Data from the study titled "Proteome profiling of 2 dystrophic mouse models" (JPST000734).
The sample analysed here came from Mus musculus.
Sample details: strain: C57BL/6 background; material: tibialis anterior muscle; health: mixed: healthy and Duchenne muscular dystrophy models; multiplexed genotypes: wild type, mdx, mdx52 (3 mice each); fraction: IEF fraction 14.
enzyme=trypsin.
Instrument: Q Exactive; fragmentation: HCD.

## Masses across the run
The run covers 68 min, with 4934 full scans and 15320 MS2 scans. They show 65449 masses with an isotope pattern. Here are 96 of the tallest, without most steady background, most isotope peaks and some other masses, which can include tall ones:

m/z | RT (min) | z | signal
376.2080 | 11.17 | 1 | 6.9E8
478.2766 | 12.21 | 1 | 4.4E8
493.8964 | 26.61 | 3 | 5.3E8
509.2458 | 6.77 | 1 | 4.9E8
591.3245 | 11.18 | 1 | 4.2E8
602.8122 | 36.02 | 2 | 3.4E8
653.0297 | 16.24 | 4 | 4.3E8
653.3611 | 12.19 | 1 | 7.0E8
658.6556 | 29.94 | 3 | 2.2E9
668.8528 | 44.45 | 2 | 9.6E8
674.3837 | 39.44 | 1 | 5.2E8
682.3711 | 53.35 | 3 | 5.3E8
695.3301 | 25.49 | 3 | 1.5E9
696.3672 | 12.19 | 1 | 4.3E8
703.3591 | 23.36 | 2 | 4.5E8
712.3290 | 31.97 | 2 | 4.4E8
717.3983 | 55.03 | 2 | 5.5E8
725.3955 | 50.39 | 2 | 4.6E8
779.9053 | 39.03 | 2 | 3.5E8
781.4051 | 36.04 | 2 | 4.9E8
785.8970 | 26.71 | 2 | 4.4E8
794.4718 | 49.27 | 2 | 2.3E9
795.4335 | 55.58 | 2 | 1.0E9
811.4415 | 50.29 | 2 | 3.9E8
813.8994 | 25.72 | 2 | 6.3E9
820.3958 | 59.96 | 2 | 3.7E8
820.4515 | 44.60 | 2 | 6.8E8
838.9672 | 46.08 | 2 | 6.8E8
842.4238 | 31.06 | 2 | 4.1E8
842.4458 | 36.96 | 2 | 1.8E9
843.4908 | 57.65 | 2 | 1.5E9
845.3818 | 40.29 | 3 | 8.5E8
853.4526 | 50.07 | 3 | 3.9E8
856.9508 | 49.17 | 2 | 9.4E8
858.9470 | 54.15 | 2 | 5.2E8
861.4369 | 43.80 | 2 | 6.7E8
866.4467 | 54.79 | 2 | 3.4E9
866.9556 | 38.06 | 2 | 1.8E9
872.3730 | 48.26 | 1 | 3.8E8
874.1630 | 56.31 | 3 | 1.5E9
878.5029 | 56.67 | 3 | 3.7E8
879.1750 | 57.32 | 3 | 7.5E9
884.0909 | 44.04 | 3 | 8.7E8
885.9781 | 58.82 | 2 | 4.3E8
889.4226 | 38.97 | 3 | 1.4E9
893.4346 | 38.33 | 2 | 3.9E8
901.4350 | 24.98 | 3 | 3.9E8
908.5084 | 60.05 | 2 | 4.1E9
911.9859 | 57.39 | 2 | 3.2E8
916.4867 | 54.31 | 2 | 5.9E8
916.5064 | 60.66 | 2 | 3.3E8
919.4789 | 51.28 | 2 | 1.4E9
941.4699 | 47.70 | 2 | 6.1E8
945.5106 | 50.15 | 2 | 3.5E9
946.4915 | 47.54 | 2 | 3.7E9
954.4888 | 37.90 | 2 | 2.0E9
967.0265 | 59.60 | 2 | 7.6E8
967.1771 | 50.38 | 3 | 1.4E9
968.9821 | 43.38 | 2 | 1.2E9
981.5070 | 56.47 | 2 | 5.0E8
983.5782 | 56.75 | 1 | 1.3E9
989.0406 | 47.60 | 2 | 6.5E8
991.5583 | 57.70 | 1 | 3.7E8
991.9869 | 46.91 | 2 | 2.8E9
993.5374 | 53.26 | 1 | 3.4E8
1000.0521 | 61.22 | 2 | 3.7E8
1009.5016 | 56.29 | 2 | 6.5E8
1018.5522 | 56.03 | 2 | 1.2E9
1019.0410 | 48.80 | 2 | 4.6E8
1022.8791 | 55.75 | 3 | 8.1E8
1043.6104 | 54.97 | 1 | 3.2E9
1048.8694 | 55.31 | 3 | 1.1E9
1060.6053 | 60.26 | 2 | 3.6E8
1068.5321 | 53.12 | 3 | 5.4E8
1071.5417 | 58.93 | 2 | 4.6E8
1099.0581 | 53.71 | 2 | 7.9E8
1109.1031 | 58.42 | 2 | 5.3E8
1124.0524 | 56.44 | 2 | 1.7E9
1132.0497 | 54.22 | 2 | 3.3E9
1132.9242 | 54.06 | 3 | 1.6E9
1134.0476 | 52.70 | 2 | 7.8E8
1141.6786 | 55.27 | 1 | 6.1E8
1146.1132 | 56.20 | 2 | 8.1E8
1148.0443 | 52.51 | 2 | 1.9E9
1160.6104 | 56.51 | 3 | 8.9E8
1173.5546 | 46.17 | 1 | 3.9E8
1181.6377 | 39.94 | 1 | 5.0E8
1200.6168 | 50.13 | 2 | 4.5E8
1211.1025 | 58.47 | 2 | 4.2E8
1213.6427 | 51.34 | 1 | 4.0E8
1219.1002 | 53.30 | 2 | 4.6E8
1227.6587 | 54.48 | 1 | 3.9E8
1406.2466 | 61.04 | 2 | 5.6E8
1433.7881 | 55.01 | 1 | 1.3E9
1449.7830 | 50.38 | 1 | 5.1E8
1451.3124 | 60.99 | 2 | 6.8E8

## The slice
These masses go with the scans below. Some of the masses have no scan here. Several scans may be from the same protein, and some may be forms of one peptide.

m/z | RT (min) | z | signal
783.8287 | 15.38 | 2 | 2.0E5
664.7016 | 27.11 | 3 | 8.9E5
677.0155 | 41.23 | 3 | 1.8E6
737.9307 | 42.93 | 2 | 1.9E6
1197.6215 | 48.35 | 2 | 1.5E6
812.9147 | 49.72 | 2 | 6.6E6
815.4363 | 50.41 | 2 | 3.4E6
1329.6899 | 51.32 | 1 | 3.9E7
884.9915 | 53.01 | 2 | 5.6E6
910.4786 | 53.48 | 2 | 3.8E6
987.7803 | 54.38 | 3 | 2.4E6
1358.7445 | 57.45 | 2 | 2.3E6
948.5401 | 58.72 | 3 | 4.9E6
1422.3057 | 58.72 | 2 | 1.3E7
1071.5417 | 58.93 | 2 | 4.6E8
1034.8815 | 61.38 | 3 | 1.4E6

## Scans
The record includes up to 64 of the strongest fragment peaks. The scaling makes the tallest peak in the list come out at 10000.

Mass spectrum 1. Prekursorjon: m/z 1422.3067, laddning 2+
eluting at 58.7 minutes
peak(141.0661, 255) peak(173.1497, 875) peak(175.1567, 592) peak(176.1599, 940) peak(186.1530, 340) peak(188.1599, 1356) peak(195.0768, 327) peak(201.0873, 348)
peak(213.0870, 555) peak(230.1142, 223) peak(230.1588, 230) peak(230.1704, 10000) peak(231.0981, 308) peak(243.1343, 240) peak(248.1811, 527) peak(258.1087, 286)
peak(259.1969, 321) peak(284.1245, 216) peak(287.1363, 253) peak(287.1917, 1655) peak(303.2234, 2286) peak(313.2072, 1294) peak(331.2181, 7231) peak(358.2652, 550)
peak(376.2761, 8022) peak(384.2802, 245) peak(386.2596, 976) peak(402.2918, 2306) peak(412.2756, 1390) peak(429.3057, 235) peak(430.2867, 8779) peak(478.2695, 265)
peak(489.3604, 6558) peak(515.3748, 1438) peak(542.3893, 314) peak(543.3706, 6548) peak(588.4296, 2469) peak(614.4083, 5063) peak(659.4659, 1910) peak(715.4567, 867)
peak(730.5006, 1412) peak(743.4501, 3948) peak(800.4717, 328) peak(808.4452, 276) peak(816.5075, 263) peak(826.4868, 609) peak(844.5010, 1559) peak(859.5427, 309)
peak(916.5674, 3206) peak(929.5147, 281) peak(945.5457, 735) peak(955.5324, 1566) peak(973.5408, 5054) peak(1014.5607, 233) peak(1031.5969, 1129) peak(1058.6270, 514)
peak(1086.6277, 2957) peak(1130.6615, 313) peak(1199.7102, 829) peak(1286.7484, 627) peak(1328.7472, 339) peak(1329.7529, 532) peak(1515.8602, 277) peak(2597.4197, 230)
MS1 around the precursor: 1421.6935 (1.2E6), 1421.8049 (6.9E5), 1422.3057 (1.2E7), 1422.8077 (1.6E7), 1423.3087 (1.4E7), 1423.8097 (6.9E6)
Potential peptides:
  (+229.16)-TVIAETEILETQGVVDGEAAVLK(+229.16) [firm]
Explained peaks: 201.0873 -> AE internal; 213.0870 -> ET-H2O internal; 230.1142 -> TQ internal; 230.1704 -> tag ion; 231.0981 -> ET internal; 243.1343 -> EI internal; 258.1087 -> GEA internal; 287.1363 -> TQG internal; 303.2234 -> a1; 331.2181 -> b1; 358.2652 -> y1-H2O; 376.2761 -> y1; 402.2918 -> a2; 412.2756 -> b2-H2O; 430.2867 -> b2; 489.3604 -> y2; 515.3748 -> a3; 543.3706 -> b3; 588.4296 -> y3; 614.4083 -> b4; 659.4659 -> y4; 715.4567 -> a5; 730.5006 -> y5; 743.4501 -> b5; 816.5075 -> a6; 826.4868 -> b6-H2O; 844.5010 -> b6; 859.5427 -> y6; 916.5674 -> y7; 945.5457 -> a7; 955.5324 -> b7-H2O; 973.5408 -> b7; 1014.5607 -> y8-NH3; 1031.5969 -> y8; 1058.6270 -> a8; 1086.6277 -> b8; 1130.6615 -> y9; 1199.7102 -> b9; 1286.7484 -> y11; 1328.7472 -> b10; 1329.7529 -> b10 isotope; 1515.8602 -> y13

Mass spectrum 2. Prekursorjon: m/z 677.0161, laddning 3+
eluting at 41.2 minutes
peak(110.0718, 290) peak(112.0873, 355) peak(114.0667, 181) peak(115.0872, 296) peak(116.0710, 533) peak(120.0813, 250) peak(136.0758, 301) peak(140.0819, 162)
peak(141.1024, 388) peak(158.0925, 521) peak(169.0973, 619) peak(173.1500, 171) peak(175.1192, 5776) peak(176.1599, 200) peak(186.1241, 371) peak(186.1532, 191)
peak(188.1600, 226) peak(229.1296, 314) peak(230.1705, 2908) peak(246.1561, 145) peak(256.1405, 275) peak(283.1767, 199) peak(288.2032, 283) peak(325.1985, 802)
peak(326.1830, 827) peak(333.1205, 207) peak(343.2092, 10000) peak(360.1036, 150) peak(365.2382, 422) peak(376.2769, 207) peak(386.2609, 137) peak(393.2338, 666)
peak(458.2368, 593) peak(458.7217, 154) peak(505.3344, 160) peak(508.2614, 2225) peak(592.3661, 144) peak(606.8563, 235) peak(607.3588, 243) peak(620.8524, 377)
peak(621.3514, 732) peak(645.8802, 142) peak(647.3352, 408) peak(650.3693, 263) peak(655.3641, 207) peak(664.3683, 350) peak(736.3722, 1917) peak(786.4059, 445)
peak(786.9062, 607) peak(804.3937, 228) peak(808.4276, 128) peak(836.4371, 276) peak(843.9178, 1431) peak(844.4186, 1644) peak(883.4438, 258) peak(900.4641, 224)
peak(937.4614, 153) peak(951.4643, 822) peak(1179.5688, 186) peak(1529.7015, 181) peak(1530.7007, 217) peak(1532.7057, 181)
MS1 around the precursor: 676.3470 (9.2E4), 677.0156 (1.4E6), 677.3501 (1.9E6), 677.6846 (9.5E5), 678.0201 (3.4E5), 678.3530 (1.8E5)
Potential peptides:
  (+229.16)-YDLDFK(+229.16)SP(+15.99)DDPSR [speculative]
  (+229.16)-YDLDFK(+229.16)SPDDP(+15.99)SR [speculative]
Localization is not certain.
Explained peaks (best match): 112.0873 -> R-NH3 immonium; 120.0813 -> F immonium; 136.0758 -> Y immonium; 158.0925 -> y1-NH3; 175.1192 -> y1; 230.1705 -> tag ion; 365.2382 -> a1; 393.2338 -> b1; 508.2614 -> b2; 592.3661 -> FK(+229.16)S internal; 620.8524 -> b6++; 621.3514 -> b3; 647.3352 -> y9++; 655.3641 -> b7-H2O++; 664.3683 -> b7++; 736.3722 -> b4; 883.4438 -> b5

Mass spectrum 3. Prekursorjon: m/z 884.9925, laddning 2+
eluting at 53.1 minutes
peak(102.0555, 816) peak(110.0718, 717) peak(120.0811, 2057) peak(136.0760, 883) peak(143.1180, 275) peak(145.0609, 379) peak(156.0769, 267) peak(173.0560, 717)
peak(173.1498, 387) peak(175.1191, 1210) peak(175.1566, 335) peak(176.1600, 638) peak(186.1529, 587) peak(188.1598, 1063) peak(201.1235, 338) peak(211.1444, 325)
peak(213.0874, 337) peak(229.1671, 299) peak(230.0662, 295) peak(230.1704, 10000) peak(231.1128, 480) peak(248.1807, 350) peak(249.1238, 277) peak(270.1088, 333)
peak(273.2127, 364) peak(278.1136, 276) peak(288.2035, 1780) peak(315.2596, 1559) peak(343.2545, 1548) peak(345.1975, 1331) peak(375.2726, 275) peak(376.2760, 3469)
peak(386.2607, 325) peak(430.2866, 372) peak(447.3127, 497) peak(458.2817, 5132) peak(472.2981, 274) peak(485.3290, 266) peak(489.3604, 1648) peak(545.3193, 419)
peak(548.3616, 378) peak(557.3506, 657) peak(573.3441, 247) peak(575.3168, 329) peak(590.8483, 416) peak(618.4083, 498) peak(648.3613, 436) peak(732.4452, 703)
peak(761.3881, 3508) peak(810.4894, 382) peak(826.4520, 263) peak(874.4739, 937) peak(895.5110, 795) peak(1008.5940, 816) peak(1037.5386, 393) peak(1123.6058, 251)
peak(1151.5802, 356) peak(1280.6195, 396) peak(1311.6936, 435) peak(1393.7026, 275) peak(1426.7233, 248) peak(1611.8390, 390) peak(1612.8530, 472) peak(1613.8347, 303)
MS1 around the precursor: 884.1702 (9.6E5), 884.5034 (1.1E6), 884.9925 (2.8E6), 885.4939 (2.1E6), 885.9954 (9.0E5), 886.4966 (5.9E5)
Potential peptides:
  (+229.16)-LDSTDIYNELK(+229.16) [firm]
Explained peaks: 102.0555 -> E immonium; 136.0760 -> Y immonium; 230.1704 -> tag ion; 278.1136 -> YN internal; 315.2596 -> a1; 343.2545 -> b1; 376.2760 -> y1; 430.2866 -> a2; 458.2817 -> b2; 489.3604 -> y2; 545.3193 -> b3; 618.4083 -> y3; 732.4452 -> y4; 761.3881 -> b5; 874.4739 -> b6; 895.5110 -> y5; 1008.5940 -> y6; 1037.5386 -> b7; 1151.5802 -> b8; 1280.6195 -> b9; 1311.6936 -> y9; 1393.7026 -> b10; 1426.7233 -> y10

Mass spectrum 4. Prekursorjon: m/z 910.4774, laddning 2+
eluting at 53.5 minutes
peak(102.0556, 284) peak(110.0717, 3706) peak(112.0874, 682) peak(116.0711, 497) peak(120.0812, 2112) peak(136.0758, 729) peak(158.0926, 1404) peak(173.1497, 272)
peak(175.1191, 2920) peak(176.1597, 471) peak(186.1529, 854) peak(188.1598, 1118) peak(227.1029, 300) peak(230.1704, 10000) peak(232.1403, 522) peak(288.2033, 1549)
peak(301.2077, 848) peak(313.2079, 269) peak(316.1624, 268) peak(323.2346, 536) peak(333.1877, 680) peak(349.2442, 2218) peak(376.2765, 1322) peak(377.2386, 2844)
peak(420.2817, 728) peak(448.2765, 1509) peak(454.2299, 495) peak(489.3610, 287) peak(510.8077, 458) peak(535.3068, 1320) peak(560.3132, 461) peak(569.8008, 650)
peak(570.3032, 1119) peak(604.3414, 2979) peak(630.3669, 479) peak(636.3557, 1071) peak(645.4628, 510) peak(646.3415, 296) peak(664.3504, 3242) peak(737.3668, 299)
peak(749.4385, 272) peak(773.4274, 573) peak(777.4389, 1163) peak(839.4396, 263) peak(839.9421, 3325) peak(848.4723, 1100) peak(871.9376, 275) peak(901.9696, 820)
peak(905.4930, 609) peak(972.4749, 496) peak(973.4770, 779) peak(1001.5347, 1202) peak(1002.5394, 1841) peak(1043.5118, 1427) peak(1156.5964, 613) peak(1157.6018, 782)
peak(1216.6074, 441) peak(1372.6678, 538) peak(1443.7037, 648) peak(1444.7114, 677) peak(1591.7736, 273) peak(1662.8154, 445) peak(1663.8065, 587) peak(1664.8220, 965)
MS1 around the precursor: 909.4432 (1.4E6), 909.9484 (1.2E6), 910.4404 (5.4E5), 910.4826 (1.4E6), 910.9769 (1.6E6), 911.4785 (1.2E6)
Potential peptides:
  (+229.16)-FASEIAGVD(-18.01)DLGTTGR [tentative]
  (+229.16)-FASEIAGVDD(-18.01)LGTTGR [tentative]
Localization is not certain.
Explained peaks (best match): 102.0556 -> E immonium; 112.0874 -> R-NH3 immonium; 120.0812 -> F immonium; 158.0926 -> y1-NH3; 175.1191 -> y1; 230.1704 -> tag ion; 232.1403 -> y2; 316.1624 -> y3-NH3; 333.1877 -> y3; 349.2442 -> a1; 377.2386 -> b1; 420.2817 -> a2; 448.2765 -> b2; 535.3068 -> b3; 569.8008 -> y12-H2O++; 604.3414 -> y6; 636.3557 -> a4; 646.3415 -> b4-H2O; 664.3504 -> b4; 749.4385 -> a5; 777.4389 -> b5; 848.4723 -> b6; 905.4930 -> b7; 972.4749 -> y10; 1043.5118 -> y11; 1156.5964 -> y12; 1157.6018 -> y12 isotope; 1216.6074 -> b10; 1372.6678 -> y14; 1443.7037 -> y15; 1444.7114 -> y15 isotope

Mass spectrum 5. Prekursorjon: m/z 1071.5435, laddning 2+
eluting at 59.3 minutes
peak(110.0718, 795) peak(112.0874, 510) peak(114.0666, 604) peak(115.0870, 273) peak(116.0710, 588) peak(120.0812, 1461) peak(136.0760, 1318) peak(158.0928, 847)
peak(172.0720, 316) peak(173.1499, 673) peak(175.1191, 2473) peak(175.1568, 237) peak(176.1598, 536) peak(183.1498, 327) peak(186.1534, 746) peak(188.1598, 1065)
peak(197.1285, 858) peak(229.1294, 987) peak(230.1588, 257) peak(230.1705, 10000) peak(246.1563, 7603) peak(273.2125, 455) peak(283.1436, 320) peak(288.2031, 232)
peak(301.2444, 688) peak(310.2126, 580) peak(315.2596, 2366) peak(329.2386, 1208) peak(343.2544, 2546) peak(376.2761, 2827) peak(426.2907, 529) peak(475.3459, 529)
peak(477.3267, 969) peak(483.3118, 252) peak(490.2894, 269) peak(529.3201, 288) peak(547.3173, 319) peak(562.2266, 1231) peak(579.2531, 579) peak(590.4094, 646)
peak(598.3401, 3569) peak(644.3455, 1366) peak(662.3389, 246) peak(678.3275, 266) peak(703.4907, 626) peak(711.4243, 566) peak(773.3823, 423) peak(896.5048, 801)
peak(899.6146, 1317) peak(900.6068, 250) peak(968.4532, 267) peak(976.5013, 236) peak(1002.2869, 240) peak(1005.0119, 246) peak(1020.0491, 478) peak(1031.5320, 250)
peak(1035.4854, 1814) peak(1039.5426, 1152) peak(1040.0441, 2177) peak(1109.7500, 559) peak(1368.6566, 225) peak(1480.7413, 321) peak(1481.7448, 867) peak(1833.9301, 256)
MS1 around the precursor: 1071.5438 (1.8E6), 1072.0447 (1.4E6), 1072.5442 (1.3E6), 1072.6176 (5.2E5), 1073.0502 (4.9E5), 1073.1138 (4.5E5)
Potential peptides:
  (+229.16)-LM(+15.99)GDLGQLTFLEW(+31.99)DAR [good]
Explained peaks: 112.0874 -> R-NH3 immonium; 120.0812 -> F immonium; 158.0928 -> y1-NH3; 175.1191 -> y1; 229.1294 -> y2-NH3; 230.1705 -> tag ion; 246.1563 -> y2; 315.2596 -> a1; 343.2544 -> b1; 426.2907 -> b2-CH4SO; 483.3118 -> b3-CH4SO; 490.2894 -> b2; 547.3173 -> b3; 562.2266 -> y4-NH3; 579.2531 -> y4; 598.3401 -> b4-CH4SO; 662.3389 -> b4; 711.4243 -> b5-CH4SO; 896.5048 -> b7-CH4SO; 968.4532 -> y7; 1039.5426 -> precursor-CH4SO++; 1040.0441 -> precursor-CH4SO++ isotope; 1480.7413 -> y12

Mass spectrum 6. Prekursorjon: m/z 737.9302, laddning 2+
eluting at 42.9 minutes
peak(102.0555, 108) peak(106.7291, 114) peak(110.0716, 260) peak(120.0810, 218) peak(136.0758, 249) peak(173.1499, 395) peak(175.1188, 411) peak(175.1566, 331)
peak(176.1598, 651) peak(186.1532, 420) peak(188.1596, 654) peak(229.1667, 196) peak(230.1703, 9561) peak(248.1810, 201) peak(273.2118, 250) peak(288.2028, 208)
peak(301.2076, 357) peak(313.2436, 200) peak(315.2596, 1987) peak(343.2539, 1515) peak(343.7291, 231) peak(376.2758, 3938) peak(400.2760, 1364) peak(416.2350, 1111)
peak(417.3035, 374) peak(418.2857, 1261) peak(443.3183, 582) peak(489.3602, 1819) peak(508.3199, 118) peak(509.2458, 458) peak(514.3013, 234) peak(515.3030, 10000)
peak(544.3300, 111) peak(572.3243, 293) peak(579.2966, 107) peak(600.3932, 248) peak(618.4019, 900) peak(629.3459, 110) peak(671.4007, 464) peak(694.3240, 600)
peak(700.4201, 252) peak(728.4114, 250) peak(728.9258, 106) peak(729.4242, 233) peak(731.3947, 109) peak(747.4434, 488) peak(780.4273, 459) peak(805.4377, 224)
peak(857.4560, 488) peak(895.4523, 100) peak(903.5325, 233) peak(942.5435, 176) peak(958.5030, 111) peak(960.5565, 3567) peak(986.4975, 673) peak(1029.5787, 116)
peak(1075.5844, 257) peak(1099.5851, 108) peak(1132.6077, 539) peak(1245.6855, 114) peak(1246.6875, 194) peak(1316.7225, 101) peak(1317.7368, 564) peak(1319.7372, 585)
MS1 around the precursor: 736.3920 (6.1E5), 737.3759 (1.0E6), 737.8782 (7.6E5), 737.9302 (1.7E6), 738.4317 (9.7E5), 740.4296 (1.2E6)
Potential peptides:
  (+229.16)-IGN(+0.98)GGVEEIK(+229.16) [firm]
Explained peaks: 102.0555 -> E immonium; 230.1703 -> tag ion; 315.2596 -> a1; 343.2539 -> b1; 376.2758 -> y1; 400.2760 -> b2; 489.3602 -> y2; 515.3030 -> b3; 544.3300 -> a4; 572.3243 -> b4; 600.3932 -> y3-H2O; 618.4019 -> y3; 629.3459 -> b5; 700.4201 -> a6; 728.4114 -> b6; 728.9258 -> precursor-H2O++; 747.4434 -> y4; 857.4560 -> b7; 903.5325 -> y6; 942.5435 -> y7-H2O; 958.5030 -> a8; 960.5565 -> y7; 986.4975 -> b8; 1075.5844 -> y8; 1099.5851 -> b9; 1132.6077 -> y9

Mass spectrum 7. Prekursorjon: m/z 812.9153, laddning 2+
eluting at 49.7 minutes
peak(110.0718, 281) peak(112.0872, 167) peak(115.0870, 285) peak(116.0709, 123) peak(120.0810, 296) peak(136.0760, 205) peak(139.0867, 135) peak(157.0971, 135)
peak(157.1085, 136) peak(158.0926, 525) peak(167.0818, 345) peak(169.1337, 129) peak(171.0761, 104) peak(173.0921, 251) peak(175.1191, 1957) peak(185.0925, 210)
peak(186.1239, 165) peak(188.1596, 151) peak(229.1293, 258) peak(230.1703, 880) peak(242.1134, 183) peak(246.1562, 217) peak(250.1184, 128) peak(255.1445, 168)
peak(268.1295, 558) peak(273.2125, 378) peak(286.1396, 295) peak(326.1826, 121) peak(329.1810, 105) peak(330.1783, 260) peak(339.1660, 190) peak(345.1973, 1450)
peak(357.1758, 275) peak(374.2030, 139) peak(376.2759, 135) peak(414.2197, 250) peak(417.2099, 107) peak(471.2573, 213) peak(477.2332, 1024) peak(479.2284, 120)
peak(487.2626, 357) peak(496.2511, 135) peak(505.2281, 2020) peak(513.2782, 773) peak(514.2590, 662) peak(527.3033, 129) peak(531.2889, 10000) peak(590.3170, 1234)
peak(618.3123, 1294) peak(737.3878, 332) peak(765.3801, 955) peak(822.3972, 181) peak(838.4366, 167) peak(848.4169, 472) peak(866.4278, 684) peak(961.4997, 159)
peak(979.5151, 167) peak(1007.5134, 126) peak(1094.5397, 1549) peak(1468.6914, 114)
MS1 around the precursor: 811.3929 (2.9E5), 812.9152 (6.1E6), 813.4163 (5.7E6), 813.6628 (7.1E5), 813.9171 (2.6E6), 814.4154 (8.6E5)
Potential peptides:
  (+229.16)-DC(+57.02)IFTIDPSTAR [firm]
Explained peaks: 112.0872 -> R-NH3 immonium; 120.0810 -> F immonium; 157.0971 -> PS-CO internal; 157.1085 -> y1-H2O; 158.0926 -> y1-NH3; 167.0818 -> PS-H2O internal; 173.0921 -> TA internal; 175.1191 -> y1; 185.0925 -> PS internal; 229.1293 -> y2-NH3; 230.1703 -> tag ion; 246.1562 -> y2; 268.1295 -> PST-H2O internal; 286.1396 -> PST internal; 330.1783 -> y3-NH3; 345.1973 -> b1; 357.1758 -> PSTA internal; 417.2099 -> y4-NH3; 477.2332 -> a2; 505.2281 -> b2; 513.2782 -> y5-H2O; 514.2590 -> y5-NH3; 531.2889 -> y5; 590.3170 -> a3; 618.3123 -> b3; 737.3878 -> a4; 765.3801 -> b4; 838.4366 -> a5; 848.4169 -> b5-H2O; 866.4278 -> b5; 961.4997 -> b6-H2O; 979.5151 -> b6; 1007.5134 -> y9; 1094.5397 -> b7

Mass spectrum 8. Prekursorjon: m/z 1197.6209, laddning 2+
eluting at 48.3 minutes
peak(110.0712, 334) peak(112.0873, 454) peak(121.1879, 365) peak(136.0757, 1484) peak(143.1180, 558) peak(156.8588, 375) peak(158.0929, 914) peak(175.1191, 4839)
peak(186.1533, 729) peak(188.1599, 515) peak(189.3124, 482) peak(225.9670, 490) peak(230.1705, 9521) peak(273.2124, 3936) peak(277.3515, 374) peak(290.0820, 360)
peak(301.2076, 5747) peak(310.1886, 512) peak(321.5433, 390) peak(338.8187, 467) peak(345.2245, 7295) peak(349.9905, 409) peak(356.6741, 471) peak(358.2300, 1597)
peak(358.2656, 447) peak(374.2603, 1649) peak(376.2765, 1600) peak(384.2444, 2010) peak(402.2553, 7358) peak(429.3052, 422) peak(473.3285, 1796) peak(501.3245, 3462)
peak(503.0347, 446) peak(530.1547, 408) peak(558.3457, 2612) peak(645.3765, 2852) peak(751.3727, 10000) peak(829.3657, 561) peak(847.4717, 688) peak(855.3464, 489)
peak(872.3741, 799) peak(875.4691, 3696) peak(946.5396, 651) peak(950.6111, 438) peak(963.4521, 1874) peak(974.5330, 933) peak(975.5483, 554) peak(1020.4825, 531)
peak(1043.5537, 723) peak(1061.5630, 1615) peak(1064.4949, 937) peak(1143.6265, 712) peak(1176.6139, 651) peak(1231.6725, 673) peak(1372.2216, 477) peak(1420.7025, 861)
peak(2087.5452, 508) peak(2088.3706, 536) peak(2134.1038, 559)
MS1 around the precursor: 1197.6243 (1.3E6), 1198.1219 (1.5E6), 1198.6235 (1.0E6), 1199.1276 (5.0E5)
Potential peptides:
  (+229.16)-ATVGSTEVSVAVTPDGYADAVR [firm]
Explained peaks: 112.0873 -> R-NH3 immonium; 136.0757 -> Y immonium; 158.0929 -> y1-NH3; 175.1191 -> y1; 230.1705 -> tag ion; 273.2124 -> a1; 301.2076 -> b1; 345.2245 -> y3; 374.2603 -> a2; 384.2444 -> b2-H2O; 402.2553 -> b2; 473.3285 -> a3; 501.3245 -> b3; 558.3457 -> b4; 645.3765 -> b5; 751.3727 -> y7; 847.4717 -> a7; 875.4691 -> b7; 946.5396 -> a8; 963.4521 -> y9; 974.5330 -> b8; 1043.5537 -> b9-H2O; 1061.5630 -> b9; 1064.4949 -> y10; 1231.6725 -> b11; 1420.7025 -> y14

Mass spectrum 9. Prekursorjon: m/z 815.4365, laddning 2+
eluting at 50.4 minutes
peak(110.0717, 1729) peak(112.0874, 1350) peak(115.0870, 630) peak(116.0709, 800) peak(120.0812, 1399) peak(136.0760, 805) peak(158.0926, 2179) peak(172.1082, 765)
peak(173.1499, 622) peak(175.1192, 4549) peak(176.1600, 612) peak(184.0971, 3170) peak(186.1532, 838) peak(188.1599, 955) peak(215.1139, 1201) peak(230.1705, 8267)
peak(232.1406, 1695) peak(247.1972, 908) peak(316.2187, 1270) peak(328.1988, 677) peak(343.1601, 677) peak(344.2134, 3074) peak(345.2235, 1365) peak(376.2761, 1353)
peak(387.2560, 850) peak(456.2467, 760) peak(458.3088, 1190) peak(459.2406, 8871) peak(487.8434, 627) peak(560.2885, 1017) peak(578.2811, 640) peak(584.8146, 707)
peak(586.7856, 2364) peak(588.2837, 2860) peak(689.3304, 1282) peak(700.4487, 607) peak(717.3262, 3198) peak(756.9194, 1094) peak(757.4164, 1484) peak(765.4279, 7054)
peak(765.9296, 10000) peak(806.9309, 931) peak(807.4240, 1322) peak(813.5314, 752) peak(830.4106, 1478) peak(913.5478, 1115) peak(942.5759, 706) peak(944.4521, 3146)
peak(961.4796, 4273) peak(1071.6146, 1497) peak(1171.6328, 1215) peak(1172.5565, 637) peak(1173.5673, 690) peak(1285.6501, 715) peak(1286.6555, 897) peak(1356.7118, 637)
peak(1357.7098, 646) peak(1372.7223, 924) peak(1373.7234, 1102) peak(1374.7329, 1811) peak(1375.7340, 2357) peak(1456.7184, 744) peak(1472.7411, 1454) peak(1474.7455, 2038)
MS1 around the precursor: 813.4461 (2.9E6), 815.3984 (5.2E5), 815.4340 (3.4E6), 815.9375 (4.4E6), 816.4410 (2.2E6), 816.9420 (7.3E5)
Potential peptides:
  (+229.16)-NDEELNK(+100.02)LLGR [good]
Explained peaks: 112.0874 -> R-NH3 immonium; 158.0926 -> y1-NH3; 175.1192 -> y1; 215.1139 -> y2-NH3; 230.1705 -> tag ion; 232.1406 -> y2; 316.2187 -> a1; 328.1988 -> y3-NH3; 344.2134 -> b1; 345.2235 -> y3; 456.2467 -> LNK(+100.02) internal; 458.3088 -> y4; 459.2406 -> b2; 560.2885 -> a3; 586.7856 -> b7++; 588.2837 -> b3; 689.3304 -> a4; 717.3262 -> b4; 806.9309 -> precursor-NH3++; 830.4106 -> b5; 913.5478 -> y7; 944.4521 -> b6; 1171.6328 -> y9; 1172.5565 -> b7; 1173.5673 -> b7 isotope; 1285.6501 -> b8; 1286.6555 -> y10

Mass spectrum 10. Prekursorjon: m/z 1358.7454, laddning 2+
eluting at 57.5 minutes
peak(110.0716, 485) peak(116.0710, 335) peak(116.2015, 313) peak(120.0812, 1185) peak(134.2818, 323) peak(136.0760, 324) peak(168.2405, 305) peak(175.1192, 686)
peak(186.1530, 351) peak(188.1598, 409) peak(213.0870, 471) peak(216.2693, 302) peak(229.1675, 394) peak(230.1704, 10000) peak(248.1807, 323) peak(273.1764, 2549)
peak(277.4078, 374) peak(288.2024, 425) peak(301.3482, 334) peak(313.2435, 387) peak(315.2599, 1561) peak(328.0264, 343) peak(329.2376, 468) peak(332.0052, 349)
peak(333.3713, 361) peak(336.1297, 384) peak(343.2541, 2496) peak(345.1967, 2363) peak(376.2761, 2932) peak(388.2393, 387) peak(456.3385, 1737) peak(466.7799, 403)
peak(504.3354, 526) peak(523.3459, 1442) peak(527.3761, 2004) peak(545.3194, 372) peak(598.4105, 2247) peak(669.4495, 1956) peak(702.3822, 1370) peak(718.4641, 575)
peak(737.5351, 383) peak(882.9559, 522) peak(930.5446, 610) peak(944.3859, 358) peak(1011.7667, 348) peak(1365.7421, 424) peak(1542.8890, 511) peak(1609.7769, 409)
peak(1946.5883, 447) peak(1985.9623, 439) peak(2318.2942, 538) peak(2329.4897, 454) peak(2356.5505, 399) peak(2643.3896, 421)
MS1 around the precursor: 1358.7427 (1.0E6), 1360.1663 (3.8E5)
Potential peptides:
  (+229.16)-LLAAALGYSEQPDVEPDTLQK(+229.16) [good]
Explained peaks: 136.0760 -> Y immonium; 230.1704 -> tag ion; 315.2599 -> a1; 343.2541 -> b1; 376.2761 -> y1; 456.3385 -> b2; 504.3354 -> y2; 527.3761 -> b3; 598.4105 -> b4; 669.4495 -> b5; 718.4641 -> y4; 930.5446 -> y6

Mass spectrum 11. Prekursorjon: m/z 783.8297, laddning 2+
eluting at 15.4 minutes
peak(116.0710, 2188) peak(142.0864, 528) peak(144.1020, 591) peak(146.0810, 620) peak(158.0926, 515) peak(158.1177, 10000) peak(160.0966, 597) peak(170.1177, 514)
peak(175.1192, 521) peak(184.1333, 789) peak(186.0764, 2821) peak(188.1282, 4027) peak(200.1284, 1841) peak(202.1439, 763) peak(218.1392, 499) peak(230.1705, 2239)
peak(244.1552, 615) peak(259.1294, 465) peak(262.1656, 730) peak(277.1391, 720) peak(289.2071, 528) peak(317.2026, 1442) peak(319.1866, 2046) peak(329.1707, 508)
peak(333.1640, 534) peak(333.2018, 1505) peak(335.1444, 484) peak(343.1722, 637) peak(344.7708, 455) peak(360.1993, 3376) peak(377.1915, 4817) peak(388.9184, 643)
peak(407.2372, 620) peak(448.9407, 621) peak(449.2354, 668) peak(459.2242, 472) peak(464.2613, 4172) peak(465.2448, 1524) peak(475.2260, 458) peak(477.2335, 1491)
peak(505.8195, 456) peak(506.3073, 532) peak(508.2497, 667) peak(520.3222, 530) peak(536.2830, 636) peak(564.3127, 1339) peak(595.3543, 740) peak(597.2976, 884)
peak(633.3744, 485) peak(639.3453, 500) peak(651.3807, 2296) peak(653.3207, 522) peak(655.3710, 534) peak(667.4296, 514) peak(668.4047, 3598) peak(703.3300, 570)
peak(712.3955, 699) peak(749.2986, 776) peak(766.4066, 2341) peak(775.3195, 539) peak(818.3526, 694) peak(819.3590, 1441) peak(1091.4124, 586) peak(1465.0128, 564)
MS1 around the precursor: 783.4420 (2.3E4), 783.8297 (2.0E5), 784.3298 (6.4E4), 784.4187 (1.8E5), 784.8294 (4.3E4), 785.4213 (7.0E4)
Potential peptides:
  (+229.16)-SC(+57.02)PEDC(+57.02)NDQGR [firm]
Explained peaks: 158.0926 -> y1-NH3; 175.1192 -> y1; 230.1705 -> tag ion; 289.2071 -> a1; 317.2026 -> b1; 343.1722 -> y3-NH3; 360.1993 -> y3; 449.2354 -> a2; 459.2242 -> b2-H2O; 475.2260 -> y4; 477.2335 -> b2; 703.3300 -> b4; 749.2986 -> y6; 775.3195 -> precursor-NH3++; 818.3526 -> b5

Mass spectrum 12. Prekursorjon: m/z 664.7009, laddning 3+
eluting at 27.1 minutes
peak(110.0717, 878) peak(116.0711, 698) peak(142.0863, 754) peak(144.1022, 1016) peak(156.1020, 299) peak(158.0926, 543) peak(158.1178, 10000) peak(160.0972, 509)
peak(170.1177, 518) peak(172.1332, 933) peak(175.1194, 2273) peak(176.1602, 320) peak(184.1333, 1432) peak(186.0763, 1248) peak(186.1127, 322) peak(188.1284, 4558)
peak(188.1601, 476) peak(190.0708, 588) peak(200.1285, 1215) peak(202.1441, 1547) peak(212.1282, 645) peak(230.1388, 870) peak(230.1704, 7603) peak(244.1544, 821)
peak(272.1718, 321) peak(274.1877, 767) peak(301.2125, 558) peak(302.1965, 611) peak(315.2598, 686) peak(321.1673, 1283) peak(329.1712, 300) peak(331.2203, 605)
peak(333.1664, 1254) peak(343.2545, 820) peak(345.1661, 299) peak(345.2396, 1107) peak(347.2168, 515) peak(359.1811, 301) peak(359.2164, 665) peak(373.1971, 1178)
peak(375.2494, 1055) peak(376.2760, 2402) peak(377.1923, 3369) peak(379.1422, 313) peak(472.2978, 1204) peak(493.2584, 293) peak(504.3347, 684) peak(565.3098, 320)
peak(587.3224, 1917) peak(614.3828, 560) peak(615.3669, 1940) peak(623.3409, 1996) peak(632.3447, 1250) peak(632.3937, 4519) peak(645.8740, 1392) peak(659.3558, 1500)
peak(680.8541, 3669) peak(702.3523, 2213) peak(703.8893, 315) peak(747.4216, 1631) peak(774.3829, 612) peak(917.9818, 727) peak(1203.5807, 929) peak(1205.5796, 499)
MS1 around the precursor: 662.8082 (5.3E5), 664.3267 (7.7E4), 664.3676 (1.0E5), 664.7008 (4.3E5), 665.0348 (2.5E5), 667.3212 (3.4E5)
Potential peptides:
  (+229.16)-LEDDAK(+229.16)DN(+0.98)QQK(+229.16) [firm]
Explained peaks: 230.1704 -> tag ion; 244.1544 -> y2-NH3++; 315.2598 -> a1; 343.2545 -> b1; 376.2760 -> y1; 472.2978 -> b2; 504.3347 -> y2; 587.3224 -> b3; 614.3828 -> y3-H2O; 615.3669 -> y3-NH3; 623.3409 -> b7++; 632.3937 -> y3; 645.8740 -> y7++; 659.3558 -> DDAK(+229.16) internal; 680.8541 -> b8++; 702.3523 -> b4; 747.4216 -> y4

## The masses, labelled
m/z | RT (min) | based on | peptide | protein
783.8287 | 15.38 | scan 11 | (+229.16)-SC(+57.02)PEDC(+57.02)NDQGR | Tnxb
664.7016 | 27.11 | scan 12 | (+229.16)-LEDDAK(+229.16)DN(+0.98)QQK(+229.16) | Dync1h1
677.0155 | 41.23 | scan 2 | (+229.16)-YDLDFK(+229.16)SP(+15.99)DDPSR (only a guess) | Eno1, if the peptide is right
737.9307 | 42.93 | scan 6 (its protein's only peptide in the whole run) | (+229.16)-IGN(+0.98)GGVEEIK(+229.16) | Stk38l (rests on one peptide)
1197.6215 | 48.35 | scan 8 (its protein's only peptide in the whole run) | (+229.16)-ATVGSTEVSVAVTPDGYADAVR | Jmjd7 (rests on one peptide)
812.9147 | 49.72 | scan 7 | (+229.16)-DC(+57.02)IFTIDPSTAR | Dis3l2
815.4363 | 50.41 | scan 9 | (+229.16)-NDEELNK(+100.02)LLGR | H2ac4 (or a close relative)
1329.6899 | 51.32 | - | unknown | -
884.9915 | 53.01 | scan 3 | (+229.16)-LDSTDIYNELK(+229.16) | Tpp2
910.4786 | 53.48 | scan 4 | (+229.16)-FASEIAGVD(-18.01)DLGTTGR (site uncertain) | Ndufs1
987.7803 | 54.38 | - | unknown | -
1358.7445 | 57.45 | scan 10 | (+229.16)-LLAAALGYSEQPDVEPDTLQK(+229.16) | Dis3l2
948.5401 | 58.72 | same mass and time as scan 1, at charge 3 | (+229.16)-TVIAETEILETQGVVDGEAAVLK(+229.16) | Ehbp1l1
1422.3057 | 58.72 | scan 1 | (+229.16)-TVIAETEILETQGVVDGEAAVLK(+229.16) | Ehbp1l1
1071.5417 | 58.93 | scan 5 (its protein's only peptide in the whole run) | (+229.16)-LM(+15.99)GDLGQLTFLEW(+31.99)DAR | Ndufa9 (rests on one peptide)
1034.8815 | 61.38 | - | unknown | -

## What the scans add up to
- Scans 7 and 10: 2 peptides of DIS3-like exonuclease 2 (Dis3l2, Q8CI75). These scans cover residues 375-386 and 712-732 of its 870 residues.